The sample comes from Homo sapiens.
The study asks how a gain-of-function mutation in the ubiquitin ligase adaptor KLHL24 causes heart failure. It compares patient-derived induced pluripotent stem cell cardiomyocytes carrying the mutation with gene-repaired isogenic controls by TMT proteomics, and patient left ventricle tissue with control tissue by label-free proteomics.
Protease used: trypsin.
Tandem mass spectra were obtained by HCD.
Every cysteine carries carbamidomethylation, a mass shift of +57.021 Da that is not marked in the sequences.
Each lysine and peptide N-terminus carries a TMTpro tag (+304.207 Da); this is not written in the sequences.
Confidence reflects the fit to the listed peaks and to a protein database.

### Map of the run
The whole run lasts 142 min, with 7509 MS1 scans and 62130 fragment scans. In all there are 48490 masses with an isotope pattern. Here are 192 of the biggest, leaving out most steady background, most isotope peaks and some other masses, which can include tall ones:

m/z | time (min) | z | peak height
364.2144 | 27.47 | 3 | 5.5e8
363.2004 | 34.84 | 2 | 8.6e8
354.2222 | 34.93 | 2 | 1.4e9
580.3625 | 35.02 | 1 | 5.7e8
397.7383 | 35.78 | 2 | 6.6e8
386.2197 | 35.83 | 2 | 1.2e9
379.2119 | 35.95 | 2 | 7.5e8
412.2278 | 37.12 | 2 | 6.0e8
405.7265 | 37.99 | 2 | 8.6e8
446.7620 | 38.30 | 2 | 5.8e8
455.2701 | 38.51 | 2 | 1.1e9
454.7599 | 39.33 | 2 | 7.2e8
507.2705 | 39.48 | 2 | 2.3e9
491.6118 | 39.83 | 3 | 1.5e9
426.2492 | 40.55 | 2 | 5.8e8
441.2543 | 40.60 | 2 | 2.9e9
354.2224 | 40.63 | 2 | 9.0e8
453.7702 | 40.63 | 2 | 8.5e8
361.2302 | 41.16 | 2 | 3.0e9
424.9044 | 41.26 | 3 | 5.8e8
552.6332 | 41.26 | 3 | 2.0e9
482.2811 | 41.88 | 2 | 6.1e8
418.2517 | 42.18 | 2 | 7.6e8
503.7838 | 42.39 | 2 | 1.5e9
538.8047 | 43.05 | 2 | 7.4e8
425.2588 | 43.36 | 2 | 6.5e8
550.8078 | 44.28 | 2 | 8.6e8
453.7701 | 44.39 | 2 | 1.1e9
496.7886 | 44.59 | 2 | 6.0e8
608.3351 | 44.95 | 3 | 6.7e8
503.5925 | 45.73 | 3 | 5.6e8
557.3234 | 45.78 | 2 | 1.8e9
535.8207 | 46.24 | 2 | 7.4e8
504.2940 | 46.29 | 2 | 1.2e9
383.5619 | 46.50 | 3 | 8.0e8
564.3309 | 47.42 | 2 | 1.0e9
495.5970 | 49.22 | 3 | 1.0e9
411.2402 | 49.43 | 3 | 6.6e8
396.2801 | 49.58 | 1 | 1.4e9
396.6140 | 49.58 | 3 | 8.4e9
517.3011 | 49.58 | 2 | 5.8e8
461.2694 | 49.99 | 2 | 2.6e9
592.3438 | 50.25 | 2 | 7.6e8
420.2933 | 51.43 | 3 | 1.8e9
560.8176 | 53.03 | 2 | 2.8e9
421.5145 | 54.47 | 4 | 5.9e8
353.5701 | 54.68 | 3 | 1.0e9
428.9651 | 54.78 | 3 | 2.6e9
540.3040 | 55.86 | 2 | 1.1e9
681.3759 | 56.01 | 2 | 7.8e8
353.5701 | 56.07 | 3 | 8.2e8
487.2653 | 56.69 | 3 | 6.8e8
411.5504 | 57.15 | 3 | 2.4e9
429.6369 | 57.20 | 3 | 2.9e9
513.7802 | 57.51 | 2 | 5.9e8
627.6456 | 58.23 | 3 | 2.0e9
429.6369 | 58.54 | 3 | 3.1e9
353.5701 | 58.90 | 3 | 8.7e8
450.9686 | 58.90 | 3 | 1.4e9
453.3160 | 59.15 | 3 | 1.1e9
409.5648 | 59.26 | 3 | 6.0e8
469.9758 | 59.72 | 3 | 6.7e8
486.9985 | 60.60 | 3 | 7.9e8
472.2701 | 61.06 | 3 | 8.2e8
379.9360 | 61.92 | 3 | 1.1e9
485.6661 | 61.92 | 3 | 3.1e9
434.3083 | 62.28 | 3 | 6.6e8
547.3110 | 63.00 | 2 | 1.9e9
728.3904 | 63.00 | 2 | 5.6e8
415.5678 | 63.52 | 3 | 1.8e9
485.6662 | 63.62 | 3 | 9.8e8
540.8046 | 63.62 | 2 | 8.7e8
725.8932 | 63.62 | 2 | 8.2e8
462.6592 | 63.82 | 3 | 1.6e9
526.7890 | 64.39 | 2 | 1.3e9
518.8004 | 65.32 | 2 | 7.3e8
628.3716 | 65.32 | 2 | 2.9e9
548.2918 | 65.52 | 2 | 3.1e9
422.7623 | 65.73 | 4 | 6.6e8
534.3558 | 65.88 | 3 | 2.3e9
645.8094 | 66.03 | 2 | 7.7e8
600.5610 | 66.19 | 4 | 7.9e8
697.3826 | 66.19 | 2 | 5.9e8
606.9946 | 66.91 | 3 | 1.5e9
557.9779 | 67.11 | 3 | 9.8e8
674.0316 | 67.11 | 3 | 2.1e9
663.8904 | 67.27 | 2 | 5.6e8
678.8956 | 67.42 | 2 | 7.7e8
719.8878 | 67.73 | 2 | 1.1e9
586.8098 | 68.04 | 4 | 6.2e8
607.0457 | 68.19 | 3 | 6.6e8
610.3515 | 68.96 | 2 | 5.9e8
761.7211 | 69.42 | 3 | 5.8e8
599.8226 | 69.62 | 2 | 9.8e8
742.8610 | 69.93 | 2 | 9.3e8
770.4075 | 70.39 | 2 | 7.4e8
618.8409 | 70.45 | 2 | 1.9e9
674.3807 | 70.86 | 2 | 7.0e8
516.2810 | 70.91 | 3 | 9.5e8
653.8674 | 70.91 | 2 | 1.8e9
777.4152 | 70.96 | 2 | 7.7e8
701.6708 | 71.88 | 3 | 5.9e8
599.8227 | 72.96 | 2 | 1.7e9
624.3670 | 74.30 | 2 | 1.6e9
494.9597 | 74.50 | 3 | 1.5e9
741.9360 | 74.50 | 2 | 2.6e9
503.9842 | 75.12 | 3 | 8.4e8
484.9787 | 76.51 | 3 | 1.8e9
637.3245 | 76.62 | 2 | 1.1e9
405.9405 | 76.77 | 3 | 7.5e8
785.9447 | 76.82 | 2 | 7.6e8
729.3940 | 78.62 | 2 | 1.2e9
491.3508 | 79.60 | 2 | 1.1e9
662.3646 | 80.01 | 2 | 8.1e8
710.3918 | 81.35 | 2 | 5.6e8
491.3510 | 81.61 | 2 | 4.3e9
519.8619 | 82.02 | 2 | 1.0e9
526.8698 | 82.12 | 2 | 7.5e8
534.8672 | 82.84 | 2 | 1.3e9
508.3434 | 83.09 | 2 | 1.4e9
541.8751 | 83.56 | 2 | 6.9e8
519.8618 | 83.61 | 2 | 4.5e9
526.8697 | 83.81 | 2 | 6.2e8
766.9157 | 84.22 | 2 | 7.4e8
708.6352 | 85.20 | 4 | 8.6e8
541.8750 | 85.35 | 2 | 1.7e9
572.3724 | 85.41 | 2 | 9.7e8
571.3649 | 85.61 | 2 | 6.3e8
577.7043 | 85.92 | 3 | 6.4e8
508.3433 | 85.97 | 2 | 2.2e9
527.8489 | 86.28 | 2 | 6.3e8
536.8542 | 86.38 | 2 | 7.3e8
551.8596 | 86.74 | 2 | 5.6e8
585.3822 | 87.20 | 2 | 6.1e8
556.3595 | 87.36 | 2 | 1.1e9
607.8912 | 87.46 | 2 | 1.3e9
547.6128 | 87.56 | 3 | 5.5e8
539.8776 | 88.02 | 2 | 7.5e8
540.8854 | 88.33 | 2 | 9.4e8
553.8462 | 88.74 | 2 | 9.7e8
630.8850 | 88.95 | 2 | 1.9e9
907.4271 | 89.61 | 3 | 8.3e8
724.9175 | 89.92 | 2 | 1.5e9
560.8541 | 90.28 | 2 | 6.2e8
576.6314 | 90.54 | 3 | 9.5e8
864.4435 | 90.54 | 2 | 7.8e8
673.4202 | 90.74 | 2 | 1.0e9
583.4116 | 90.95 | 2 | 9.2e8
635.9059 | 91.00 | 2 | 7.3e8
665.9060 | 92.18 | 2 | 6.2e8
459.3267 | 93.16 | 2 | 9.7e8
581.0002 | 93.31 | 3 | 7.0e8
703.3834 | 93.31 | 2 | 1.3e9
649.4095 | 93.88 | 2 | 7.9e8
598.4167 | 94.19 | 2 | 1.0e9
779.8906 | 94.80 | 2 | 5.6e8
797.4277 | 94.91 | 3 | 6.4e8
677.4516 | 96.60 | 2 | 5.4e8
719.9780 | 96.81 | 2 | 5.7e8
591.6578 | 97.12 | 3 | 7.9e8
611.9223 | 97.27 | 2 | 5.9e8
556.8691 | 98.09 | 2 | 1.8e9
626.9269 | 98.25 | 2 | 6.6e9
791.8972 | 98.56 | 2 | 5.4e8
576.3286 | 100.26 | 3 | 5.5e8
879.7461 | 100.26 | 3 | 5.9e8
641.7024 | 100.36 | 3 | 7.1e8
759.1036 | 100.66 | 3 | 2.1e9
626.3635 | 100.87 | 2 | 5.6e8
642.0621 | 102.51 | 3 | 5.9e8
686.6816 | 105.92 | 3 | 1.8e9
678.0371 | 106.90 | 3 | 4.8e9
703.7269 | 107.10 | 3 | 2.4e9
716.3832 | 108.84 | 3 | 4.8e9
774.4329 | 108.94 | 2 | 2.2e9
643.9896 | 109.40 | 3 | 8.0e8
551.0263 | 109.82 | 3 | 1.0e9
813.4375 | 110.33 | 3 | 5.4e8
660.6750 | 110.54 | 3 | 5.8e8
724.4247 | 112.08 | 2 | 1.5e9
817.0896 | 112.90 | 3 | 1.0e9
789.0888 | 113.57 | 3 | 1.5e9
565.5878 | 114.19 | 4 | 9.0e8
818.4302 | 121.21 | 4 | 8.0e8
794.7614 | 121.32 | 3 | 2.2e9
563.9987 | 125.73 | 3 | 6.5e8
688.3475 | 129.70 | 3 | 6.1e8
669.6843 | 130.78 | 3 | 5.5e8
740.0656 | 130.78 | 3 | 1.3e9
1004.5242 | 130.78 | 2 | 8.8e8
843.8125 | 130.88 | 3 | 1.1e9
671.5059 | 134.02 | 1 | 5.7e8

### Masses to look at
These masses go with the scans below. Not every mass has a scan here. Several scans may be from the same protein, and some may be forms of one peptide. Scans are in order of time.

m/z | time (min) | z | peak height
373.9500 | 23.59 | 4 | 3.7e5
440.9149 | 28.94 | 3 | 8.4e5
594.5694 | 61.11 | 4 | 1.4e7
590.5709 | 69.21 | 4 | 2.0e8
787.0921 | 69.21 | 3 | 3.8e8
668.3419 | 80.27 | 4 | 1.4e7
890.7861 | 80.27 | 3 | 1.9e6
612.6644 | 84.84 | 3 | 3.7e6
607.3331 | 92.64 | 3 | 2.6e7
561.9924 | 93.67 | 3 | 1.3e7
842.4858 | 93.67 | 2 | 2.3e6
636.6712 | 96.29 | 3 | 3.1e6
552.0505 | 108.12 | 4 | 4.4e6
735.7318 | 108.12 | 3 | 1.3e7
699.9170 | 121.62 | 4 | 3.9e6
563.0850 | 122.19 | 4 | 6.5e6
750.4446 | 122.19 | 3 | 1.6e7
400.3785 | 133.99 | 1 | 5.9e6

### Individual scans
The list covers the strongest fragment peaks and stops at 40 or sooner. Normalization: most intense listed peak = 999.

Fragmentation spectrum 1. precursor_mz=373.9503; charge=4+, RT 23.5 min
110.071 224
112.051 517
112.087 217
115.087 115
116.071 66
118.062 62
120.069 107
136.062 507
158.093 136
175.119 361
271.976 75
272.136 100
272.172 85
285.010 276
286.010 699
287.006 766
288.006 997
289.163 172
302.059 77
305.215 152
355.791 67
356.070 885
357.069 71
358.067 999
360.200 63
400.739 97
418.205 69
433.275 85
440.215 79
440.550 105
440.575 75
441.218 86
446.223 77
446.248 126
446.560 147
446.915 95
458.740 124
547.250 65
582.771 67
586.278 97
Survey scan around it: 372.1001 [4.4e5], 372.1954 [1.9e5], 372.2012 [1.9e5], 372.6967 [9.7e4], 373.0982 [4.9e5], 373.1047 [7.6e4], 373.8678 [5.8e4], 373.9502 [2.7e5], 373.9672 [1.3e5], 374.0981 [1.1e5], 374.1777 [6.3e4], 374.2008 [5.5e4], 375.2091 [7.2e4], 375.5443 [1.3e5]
Assignments: 175.119 [y1], 289.163 [y2], 418.205 [y3], 547.250 [y4], 158.093 [y1-NH3], 272.136 [y2-NH3], 400.739 [b4-NH3^2], 112.087 [immonium R-NH3], 305.215 [intact tag]
Ranking:
#1 ARREEEENR: high

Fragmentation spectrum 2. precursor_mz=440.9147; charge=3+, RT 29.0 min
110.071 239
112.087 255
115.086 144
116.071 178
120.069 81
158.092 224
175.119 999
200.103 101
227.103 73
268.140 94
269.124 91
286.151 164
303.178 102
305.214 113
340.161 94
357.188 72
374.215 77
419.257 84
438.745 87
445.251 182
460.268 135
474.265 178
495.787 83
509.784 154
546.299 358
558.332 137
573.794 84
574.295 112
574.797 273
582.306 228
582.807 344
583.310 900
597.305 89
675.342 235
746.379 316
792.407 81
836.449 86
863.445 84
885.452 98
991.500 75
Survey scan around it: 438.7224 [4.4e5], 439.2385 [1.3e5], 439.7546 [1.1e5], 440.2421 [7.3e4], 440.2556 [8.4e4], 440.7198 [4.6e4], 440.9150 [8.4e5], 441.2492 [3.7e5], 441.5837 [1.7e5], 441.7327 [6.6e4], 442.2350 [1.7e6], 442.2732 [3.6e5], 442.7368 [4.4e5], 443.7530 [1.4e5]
Assignments: 175.119 [y1], 303.178 [y2], 374.215 [y3], 445.251 [y4], 546.299 [y5], 675.342 [y6], 746.379 [y7], 419.257 [b1], 438.745 [b5^2], 474.265 [b6^2], 509.784 [b7^2], 158.092 [y1-NH3], 286.151 [y2-NH3], 357.188 [y3-NH3], 885.452 [y8-NH3], 558.332 [b2-NH3], 200.103 [AQ internal], 112.087 [immonium R-NH3], 305.214 [intact tag]
Ranking:
#1 NRAETAAQR: very high

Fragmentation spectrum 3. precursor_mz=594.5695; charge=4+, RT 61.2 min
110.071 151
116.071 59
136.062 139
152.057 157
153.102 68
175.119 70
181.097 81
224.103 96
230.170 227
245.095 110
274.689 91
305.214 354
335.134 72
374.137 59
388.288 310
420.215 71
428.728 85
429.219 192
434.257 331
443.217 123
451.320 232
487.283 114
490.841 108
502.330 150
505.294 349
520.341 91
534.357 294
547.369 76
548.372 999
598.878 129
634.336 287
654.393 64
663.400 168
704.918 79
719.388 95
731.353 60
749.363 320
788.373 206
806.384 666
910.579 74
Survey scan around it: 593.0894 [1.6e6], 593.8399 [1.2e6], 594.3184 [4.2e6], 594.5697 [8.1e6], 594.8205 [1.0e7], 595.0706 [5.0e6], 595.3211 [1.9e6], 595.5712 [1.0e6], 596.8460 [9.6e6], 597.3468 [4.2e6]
Assignments: 451.320 [y1], 548.372 [y2], 274.689 [y2^2], 490.841 [y3^2], 534.357 [y4^2], 598.878 [y5^2], 663.400 [y6^2], 434.257 [b1], 505.294 [b2], 634.336 [b3], 749.363 [b4], 806.384 [b5], 654.393 [y6-H2O^2], 487.283 [b2-H2O], 731.353 [b4-H2O], 788.373 [b5-H2O], 245.095 [PM(+15.99) internal], 374.137 [PM(+15.99)E internal], 502.330 [SK-H2O internal], 520.341 [SK internal], 305.214 [intact tag]
Ranking:
#1 EAEDGPM(+15.99)EESKPK: low
#2 EAEDGP(+15.99)MEESKPK: low
Too few site-determining ions to place the modification firmly.

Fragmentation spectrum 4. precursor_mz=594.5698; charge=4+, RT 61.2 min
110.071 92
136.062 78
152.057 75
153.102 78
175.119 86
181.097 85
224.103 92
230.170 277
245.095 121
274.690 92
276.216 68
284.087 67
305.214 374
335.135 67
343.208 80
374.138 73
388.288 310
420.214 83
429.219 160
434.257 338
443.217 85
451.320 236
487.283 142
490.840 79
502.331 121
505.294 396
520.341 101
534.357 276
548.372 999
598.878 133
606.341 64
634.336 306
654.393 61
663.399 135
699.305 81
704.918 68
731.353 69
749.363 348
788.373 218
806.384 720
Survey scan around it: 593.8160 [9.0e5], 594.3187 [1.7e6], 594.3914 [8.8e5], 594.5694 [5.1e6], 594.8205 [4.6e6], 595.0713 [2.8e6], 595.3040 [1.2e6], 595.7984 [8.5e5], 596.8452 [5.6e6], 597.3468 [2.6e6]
Assignments: 451.320 [y1], 548.372 [y2], 274.690 [y2^2], 490.840 [y3^2], 534.357 [y4^2], 598.878 [y5^2], 663.399 [y6^2], 434.257 [b1], 505.294 [b2], 634.336 [b3], 749.363 [b4], 806.384 [b5], 654.393 [y6-H2O^2], 487.283 [b2-H2O], 731.353 [b4-H2O], 788.373 [b5-H2O], 606.341 [a3], 245.095 [PM(+15.99) internal], 374.138 [PM(+15.99)E internal], 502.331 [SK-H2O internal], 520.341 [SK internal], 305.214 [intact tag]
Ranking:
#1 EAEDGPM(+15.99)EESKPK: low
#2 EAEDGP(+15.99)MEESKPK: low
Too few site-determining ions to place the modification firmly.

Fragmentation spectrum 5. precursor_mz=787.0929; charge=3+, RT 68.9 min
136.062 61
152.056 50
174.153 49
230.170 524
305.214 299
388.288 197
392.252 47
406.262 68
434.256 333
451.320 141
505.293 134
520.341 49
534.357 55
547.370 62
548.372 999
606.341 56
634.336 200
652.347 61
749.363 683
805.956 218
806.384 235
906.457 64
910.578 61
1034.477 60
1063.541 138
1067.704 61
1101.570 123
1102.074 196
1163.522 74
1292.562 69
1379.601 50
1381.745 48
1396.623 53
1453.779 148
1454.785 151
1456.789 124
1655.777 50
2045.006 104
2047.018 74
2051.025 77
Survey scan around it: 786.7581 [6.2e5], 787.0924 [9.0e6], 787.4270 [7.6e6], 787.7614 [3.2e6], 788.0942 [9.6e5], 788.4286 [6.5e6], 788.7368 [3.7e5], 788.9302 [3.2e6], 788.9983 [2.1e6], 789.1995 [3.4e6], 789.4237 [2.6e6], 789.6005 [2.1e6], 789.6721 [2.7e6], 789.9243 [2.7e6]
Assignments: 451.320 [y1], 548.372 [y2], 1067.704 [y4], 534.357 [y4^2], 805.956 [y9^2], 434.256 [b1], 505.293 [b2], 634.336 [b3], 749.363 [b4], 806.384 [b5], 1034.477 [b7], 1163.522 [b8], 1292.562 [b9], 1379.601 [b10], 906.457 [b11^2], 406.262 [a1], 606.341 [a3], 520.341 [SK internal], 305.214 [intact tag]
Ranking:
#1 EAEDGPMEESKPK: very high

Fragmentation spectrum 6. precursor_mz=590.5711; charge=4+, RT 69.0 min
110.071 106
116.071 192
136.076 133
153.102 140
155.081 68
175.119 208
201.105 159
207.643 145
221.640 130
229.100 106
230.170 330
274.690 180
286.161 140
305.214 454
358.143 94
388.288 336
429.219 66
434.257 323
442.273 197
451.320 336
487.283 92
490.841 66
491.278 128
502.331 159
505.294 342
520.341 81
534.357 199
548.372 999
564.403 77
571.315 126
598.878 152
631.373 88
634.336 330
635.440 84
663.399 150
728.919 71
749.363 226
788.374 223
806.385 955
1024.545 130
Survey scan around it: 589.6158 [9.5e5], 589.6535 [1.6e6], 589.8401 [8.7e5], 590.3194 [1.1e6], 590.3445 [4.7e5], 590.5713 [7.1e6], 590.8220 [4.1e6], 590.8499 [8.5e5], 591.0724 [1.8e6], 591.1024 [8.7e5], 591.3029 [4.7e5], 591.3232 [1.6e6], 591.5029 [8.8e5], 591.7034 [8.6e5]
The same neutral mass as scan 5, in a different charge state and at about the same time. Shared peaks include that scan's b1, b2, b3, b4, b5, y1, y2 and y4^2.
Assignments: 451.320 [y1], 548.372 [y2], 274.690 [y2^2], 490.841 [y3^2], 534.357 [y4^2], 598.878 [y5^2], 663.399 [y6^2], 728.919 [y7^2], 434.257 [b1], 505.294 [b2], 634.336 [b3], 749.363 [b4], 806.385 [b5], 487.283 [b2-H2O], 788.374 [b5-H2O], 155.081 [GP internal], 201.105 [PM-CO internal], 229.100 [PM internal], 358.143 [PME internal], 502.331 [SK-H2O internal], 520.341 [SK internal], 305.214 [intact tag]
Ranking:
#1 EAEDGPMEESKPK: very high

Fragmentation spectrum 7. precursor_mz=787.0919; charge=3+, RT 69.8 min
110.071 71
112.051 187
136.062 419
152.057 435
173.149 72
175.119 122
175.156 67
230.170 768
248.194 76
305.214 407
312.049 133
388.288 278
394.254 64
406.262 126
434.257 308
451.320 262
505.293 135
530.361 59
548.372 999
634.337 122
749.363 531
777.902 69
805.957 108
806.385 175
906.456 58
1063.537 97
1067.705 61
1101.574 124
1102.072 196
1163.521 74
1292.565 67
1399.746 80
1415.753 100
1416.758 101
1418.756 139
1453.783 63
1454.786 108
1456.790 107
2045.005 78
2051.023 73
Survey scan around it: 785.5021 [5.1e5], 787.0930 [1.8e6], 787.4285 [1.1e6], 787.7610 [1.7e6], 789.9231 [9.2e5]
The same neutral mass as scan 6, at another charge. Recurring here: that scan's b1, b2, b3, b4, b5, y1 and y2.
Assignments: 451.320 [y1], 548.372 [y2], 1067.705 [y4], 805.957 [y9^2], 434.257 [b1], 505.293 [b2], 634.337 [b3], 749.363 [b4], 806.385 [b5], 1163.521 [b8], 1292.565 [b9], 906.456 [b11^2], 530.361 [y2-H2O], 406.262 [a1], 305.214 [intact tag]
Ranking:
#1 EAEDGPMEESKPK: very high

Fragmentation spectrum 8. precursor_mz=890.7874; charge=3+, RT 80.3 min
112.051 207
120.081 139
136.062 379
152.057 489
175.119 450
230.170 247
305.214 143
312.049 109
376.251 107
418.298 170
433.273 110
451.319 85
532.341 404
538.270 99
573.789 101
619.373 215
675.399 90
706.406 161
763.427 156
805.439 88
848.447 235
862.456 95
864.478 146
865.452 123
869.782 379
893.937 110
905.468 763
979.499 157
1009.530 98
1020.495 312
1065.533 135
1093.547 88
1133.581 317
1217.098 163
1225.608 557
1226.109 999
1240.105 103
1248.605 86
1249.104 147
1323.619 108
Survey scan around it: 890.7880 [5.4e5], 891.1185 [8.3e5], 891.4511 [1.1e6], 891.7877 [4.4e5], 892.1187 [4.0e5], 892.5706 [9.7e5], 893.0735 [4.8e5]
Assignments: 175.119 [y1], 848.447 [y8], 905.468 [y9], 1020.495 [y10], 1133.581 [y11], 376.251 [b1], 433.273 [b2], 532.341 [b3], 619.373 [b4], 706.406 [b5], 763.427 [b6], 864.478 [b7], 305.214 [intact tag]
Ranking:
#1 AGVSSGTNGGASTSVLDGPSTSSTIR: high

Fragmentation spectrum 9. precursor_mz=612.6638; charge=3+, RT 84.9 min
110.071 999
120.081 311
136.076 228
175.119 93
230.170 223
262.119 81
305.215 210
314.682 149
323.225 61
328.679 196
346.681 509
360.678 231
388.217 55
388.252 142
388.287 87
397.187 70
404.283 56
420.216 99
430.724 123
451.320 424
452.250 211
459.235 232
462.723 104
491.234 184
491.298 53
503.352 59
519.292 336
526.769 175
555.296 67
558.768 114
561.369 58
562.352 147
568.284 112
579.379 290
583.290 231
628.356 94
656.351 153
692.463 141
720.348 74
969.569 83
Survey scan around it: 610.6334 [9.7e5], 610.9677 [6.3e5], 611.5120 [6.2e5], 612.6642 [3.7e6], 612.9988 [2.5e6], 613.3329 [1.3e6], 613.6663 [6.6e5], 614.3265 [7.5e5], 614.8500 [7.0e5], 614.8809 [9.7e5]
Assignments: 451.320 [y1], 579.379 [y2], 692.463 [y3], 969.569 [y6], 452.250 [b1], 583.290 [b2], 720.348 [b3], 360.678 [b3^2], 462.723 [b5^2], 491.234 [b6^2], 561.369 [y2-H2O], 562.352 [y2-NH3], 519.292 [b2-CH4SO], 656.351 [b3-CH4SO], 555.296 [a2], 262.119 [FGG internal], 110.071 [immonium H], 120.081 [immonium F], 136.076 [immonium Y], 305.215 [intact tag]
Ranking:
#1 M(+15.99)MHFGGYIQK: high

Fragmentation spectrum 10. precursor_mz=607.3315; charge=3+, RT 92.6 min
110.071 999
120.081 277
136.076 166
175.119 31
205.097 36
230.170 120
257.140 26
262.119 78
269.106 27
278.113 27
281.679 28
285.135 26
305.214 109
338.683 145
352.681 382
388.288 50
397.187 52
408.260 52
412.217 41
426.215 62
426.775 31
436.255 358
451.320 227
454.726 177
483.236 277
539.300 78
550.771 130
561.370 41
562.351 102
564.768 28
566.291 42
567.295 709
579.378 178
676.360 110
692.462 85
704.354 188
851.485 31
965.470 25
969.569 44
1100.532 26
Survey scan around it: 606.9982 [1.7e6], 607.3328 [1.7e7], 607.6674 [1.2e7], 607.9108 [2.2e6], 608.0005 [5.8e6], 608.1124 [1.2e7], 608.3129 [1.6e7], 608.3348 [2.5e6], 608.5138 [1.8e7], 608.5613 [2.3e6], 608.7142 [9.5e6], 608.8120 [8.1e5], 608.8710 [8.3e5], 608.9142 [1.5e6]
Relative to scan 9, this peptide measures about 16.00 Da lighter. Recurring here: scan 9's y1, y2, y3 and y6. Moved by the same mass, divided by the ion's charge: scan 9's b1 to 436.255, b2 to 567.295, b3 to 704.354, b3^2 to 352.681, b5^2 to 454.726.
Assignments: 451.320 [y1], 579.378 [y2], 692.462 [y3], 969.569 [y6], 436.255 [b1], 567.295 [b2], 704.354 [b3], 352.681 [b3^2], 426.215 [b4^2], 454.726 [b5^2], 965.470 [b6], 483.236 [b6^2], 564.768 [b7^2], 561.370 [y2-H2O], 562.351 [y2-NH3], 281.679 [y2-NH3^2], 408.260 [a1], 539.300 [a2], 676.360 [a3], 205.097 [FG internal], 257.140 [HF-CO internal], 262.119 [FGG internal], 269.106 [MH internal], 278.113 [GGY internal], 285.135 [HF internal], 110.071 [immonium H], 120.081 [immonium F], 136.076 [immonium Y], 305.214 [intact tag]
Ranking:
#1 MMHFGGYIQK: very high

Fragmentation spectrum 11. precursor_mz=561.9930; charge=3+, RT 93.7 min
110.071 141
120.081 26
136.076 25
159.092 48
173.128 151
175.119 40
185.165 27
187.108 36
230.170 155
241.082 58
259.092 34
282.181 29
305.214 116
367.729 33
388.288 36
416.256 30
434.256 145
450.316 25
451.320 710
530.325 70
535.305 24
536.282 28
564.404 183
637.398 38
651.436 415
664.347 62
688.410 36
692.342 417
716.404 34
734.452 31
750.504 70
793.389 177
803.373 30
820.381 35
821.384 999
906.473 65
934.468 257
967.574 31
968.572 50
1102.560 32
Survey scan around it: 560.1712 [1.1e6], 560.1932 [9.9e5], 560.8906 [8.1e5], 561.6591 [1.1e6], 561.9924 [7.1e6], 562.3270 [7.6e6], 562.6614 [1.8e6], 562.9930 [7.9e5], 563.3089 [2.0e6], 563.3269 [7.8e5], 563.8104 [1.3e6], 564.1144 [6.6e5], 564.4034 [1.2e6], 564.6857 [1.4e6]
Assignments: 451.320 [y1], 564.404 [y2], 651.436 [y3], 750.504 [y4], 434.256 [b1], 692.342 [b3], 821.384 [b4], 934.468 [b5], 803.373 [b4-H2O], 1102.560 [b7-H2O], 535.305 [a2], 664.347 [a3], 793.389 [a4], 906.473 [a5], 187.108 [VS internal], 241.082 [EE-H2O internal], 259.092 [EE internal], 305.214 [intact tag]
Ranking:
#1 EEEELVSLK: very high

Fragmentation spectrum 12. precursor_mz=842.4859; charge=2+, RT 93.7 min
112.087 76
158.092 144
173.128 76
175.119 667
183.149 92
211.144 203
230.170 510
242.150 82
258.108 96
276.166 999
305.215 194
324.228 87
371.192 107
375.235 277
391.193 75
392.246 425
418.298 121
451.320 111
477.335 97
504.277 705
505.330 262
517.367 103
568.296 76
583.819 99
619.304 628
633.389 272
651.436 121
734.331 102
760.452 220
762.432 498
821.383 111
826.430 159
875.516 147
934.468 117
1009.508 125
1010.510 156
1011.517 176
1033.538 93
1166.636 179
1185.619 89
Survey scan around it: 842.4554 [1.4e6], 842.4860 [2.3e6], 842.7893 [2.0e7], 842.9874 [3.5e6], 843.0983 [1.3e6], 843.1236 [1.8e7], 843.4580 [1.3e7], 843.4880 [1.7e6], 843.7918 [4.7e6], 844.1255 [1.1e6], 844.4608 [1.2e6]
Same neutral mass as scan 11, in a different charge state and at about the same time. The peaks in common include scan 11's b4, b5, y1 and y3.
Assignments: 451.320 [y1], 651.436 [y3], 821.383 [b4], 934.468 [b5], 1033.538 [b6], 305.215 [intact tag]
Ranking:
#1 EEEELVSLK: high
Another precursor seems to contribute: SIQEIQELDKDDESLR (3+, m/z 842.79): 175.119 [y1], 375.235 [y3], 504.277 [y4], 505.330 [b2], 619.304 [y5], 633.389 [b3], 734.331 [y6], 762.432 [b4], 875.516 [b5], 1166.636 [y7]

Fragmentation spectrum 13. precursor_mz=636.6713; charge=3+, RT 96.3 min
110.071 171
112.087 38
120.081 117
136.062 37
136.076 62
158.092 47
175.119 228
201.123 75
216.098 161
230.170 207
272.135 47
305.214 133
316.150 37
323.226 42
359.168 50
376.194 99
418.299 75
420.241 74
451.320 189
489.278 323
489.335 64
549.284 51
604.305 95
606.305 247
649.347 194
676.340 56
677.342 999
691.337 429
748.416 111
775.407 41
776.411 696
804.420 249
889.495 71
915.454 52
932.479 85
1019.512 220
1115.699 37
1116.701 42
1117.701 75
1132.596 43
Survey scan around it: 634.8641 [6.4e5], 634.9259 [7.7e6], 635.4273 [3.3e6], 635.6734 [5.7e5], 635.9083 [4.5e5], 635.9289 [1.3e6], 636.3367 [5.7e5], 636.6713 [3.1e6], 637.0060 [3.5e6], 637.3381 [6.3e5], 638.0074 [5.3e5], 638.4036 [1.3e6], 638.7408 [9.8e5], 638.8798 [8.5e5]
Assignments: 175.119 [y1], 376.194 [y3], 489.278 [y4], 604.305 [y5], 691.337 [y6], 804.420 [y7], 932.479 [y8], 1019.512 [y9], 1132.596 [y10], 420.241 [b1], 549.284 [b2], 606.305 [b3], 677.342 [b4], 776.411 [b5], 889.495 [b6], 158.092 [y1-NH3], 272.135 [y2-NH3], 359.168 [y3-NH3], 915.454 [y8-NH3], 649.347 [a4], 748.416 [a5], 201.123 [IS internal], 216.098 [SQ internal], 316.150 [ISD internal], 112.087 [immonium R-NH3], 305.214 [intact tag]
Ranking:
#1 DEGAVISQISDISNR: very high

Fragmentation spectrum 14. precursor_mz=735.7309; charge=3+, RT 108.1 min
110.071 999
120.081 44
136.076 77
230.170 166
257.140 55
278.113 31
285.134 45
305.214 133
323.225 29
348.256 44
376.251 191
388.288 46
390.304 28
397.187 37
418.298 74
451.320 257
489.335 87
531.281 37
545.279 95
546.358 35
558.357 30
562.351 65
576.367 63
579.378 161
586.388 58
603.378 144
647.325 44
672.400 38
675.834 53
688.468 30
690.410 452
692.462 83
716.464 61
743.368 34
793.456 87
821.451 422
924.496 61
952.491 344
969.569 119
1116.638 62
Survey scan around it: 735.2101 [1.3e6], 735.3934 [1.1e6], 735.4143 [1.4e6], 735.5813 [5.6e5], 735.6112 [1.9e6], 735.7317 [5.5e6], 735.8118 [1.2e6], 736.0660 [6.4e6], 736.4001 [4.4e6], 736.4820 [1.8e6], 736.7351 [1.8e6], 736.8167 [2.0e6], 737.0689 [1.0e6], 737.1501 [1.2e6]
Against scan 10, this peptide measures about 385.20 Da heavier. Recurring here: scan 10's y1, y2, y3 and y6. Shifted by that mass, divided by the ion's charge: that scan's b1 to 821.451 (b5 here), b2 to 952.491 (b6 here), b3^2 to 545.279 (b7^2 here), b5^2 to 647.325 (b9^2 here), b6^2 to 675.834 (b10^2 here).
Assignments: 451.320 [y1], 579.378 [y2], 692.462 [y3], 969.569 [y6], 1116.638 [y7], 376.251 [b1], 489.335 [b2], 576.367 [b3], 690.410 [b4], 821.451 [b5], 952.491 [b6], 545.279 [b7^2], 647.325 [b9^2], 675.834 [b10^2], 562.351 [y2-NH3], 558.357 [b3-H2O], 672.400 [b4-H2O], 348.256 [a1], 793.456 [a5], 924.496 [a6], 257.140 [HF-CO internal], 278.113 [GGY internal], 285.134 [HF internal], 110.071 [immonium H], 120.081 [immonium F], 136.076 [immonium Y], 305.214 [intact tag]
Ranking:
#1 ALSNMMHFGGYIQK: very high

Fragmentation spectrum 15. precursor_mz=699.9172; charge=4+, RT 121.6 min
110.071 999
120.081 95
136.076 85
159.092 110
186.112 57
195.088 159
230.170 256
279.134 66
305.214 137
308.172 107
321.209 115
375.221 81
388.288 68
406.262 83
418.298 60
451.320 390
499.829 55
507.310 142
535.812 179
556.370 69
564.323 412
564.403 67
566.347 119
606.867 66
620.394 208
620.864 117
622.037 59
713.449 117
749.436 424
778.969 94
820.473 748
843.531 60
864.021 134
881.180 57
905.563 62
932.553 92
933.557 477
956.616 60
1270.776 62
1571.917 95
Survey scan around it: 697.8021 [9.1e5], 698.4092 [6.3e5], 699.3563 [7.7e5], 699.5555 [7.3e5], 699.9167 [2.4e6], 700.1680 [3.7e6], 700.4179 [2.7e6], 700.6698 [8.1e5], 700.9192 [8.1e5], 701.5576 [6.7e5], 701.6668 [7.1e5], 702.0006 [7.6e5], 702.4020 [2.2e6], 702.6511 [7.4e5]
Assignments: 451.320 [y1], 566.347 [y2], 499.829 [y3^2], 556.370 [y4^2], 713.449 [y7^2], 778.969 [y8^2], 864.021 [y10^2], 932.553 [y11^2], 622.037 [y11^3], 406.262 [b1], 507.310 [b2], 620.394 [b3], 749.436 [b4], 820.473 [b5], 933.557 [b6], 535.812 [b7^2], 564.323 [b8^2], 620.864 [b9^2], 905.563 [a6], 195.088 [HG internal], 308.172 [IHG internal], 110.071 [immonium H], 305.214 [intact tag]
Ranking:
#1 TTIEAIHGLMSQVIKDK: very high

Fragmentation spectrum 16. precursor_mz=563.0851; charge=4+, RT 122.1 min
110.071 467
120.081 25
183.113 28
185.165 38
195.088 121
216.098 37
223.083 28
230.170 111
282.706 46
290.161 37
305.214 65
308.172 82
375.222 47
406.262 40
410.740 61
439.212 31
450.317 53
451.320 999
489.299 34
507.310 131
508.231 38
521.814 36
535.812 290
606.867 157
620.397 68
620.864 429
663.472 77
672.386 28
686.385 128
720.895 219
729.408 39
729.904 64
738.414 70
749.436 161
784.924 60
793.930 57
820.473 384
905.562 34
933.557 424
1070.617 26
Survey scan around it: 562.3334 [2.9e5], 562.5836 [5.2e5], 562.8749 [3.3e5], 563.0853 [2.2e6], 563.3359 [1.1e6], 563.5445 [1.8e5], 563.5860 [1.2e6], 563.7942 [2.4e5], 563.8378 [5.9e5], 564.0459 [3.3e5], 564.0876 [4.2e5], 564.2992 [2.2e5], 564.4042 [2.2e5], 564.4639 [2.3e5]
Against scan 15, the neutral mass is about 547.33 Da lighter. Recurring here: scan 15's b2, b3, b4, b5, b6, b7^2, b9^2 and y1. Moved by the same mass, divided by the ion's charge: that scan's y4^2 to 282.706 (y2^2 here).
Assignments: 451.320 [y1], 282.706 [y2^2], 663.472 [y3], 406.262 [b1], 507.310 [b2], 620.397 [b3], 749.436 [b4], 820.473 [b5], 933.557 [b6], 1070.617 [b7], 535.812 [b7^2], 620.864 [b9^2], 686.385 [b10^2], 729.904 [b11^2], 793.930 [b12^2], 489.299 [b2-H2O], 720.895 [b11-H2O^2], 784.924 [b12-H2O^2], 905.562 [a6], 195.088 [HG internal], 216.098 [SQ internal], 308.172 [IHG internal], 439.212 [HGLM internal], 110.071 [immonium H], 305.214 [intact tag]
Ranking:
#1 TTIEAIHGLMSQVIK: very high

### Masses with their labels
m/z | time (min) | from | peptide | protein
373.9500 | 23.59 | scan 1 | ARREEEENR | TNNT2
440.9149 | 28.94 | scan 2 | NRAETAAQR | RAP1GAP
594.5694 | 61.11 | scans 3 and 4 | EAEDGPM(+15.99)EESKPK (site uncertain) | TNNT2
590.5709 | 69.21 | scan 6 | EAEDGPMEESKPK | TNNT2
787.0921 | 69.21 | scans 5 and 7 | EAEDGPMEESKPK | TNNT2
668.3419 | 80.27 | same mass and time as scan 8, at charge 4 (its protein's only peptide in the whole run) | AGVSSGTNGGASTSVLDGPSTSSTIR | MAGED4 (rests on one peptide)
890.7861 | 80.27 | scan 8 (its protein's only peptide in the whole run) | AGVSSGTNGGASTSVLDGPSTSSTIR | MAGED4 (rests on one peptide)
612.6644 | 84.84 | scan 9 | M(+15.99)MHFGGYIQK | TNNT2
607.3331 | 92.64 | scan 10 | MMHFGGYIQK | TNNT2
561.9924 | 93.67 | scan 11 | EEEELVSLK | TNNT2
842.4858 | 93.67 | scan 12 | EEEELVSLK | TNNT2
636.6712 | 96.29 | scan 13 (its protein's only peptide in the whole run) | DEGAVISQISDISNR | TACC1 (rests on one peptide)
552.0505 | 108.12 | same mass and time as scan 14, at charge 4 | ALSNMMHFGGYIQK | TNNT2
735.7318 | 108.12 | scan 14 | ALSNMMHFGGYIQK | TNNT2
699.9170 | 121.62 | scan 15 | TTIEAIHGLMSQVIKDK | COPS5
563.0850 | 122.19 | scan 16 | TTIEAIHGLMSQVIK | COPS5
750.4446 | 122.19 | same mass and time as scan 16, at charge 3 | TTIEAIHGLMSQVIK | COPS5
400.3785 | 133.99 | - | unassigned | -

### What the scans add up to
- Scans 1, 3, 4, 5, 6, 7, 9, 10, 11, 12 and 14: 5 peptides of Troponin T, cardiac muscle (TNNT2, P45379). These scans cover residues 64-76, 126-134, 167-175 and 187-200 of its 298 residues.
- Scans 15 and 16: 2 peptides of COP9 signalosome complex subunit 5 (COPS5, Q92905). These scans cover residues 310-326 of its 334 residues.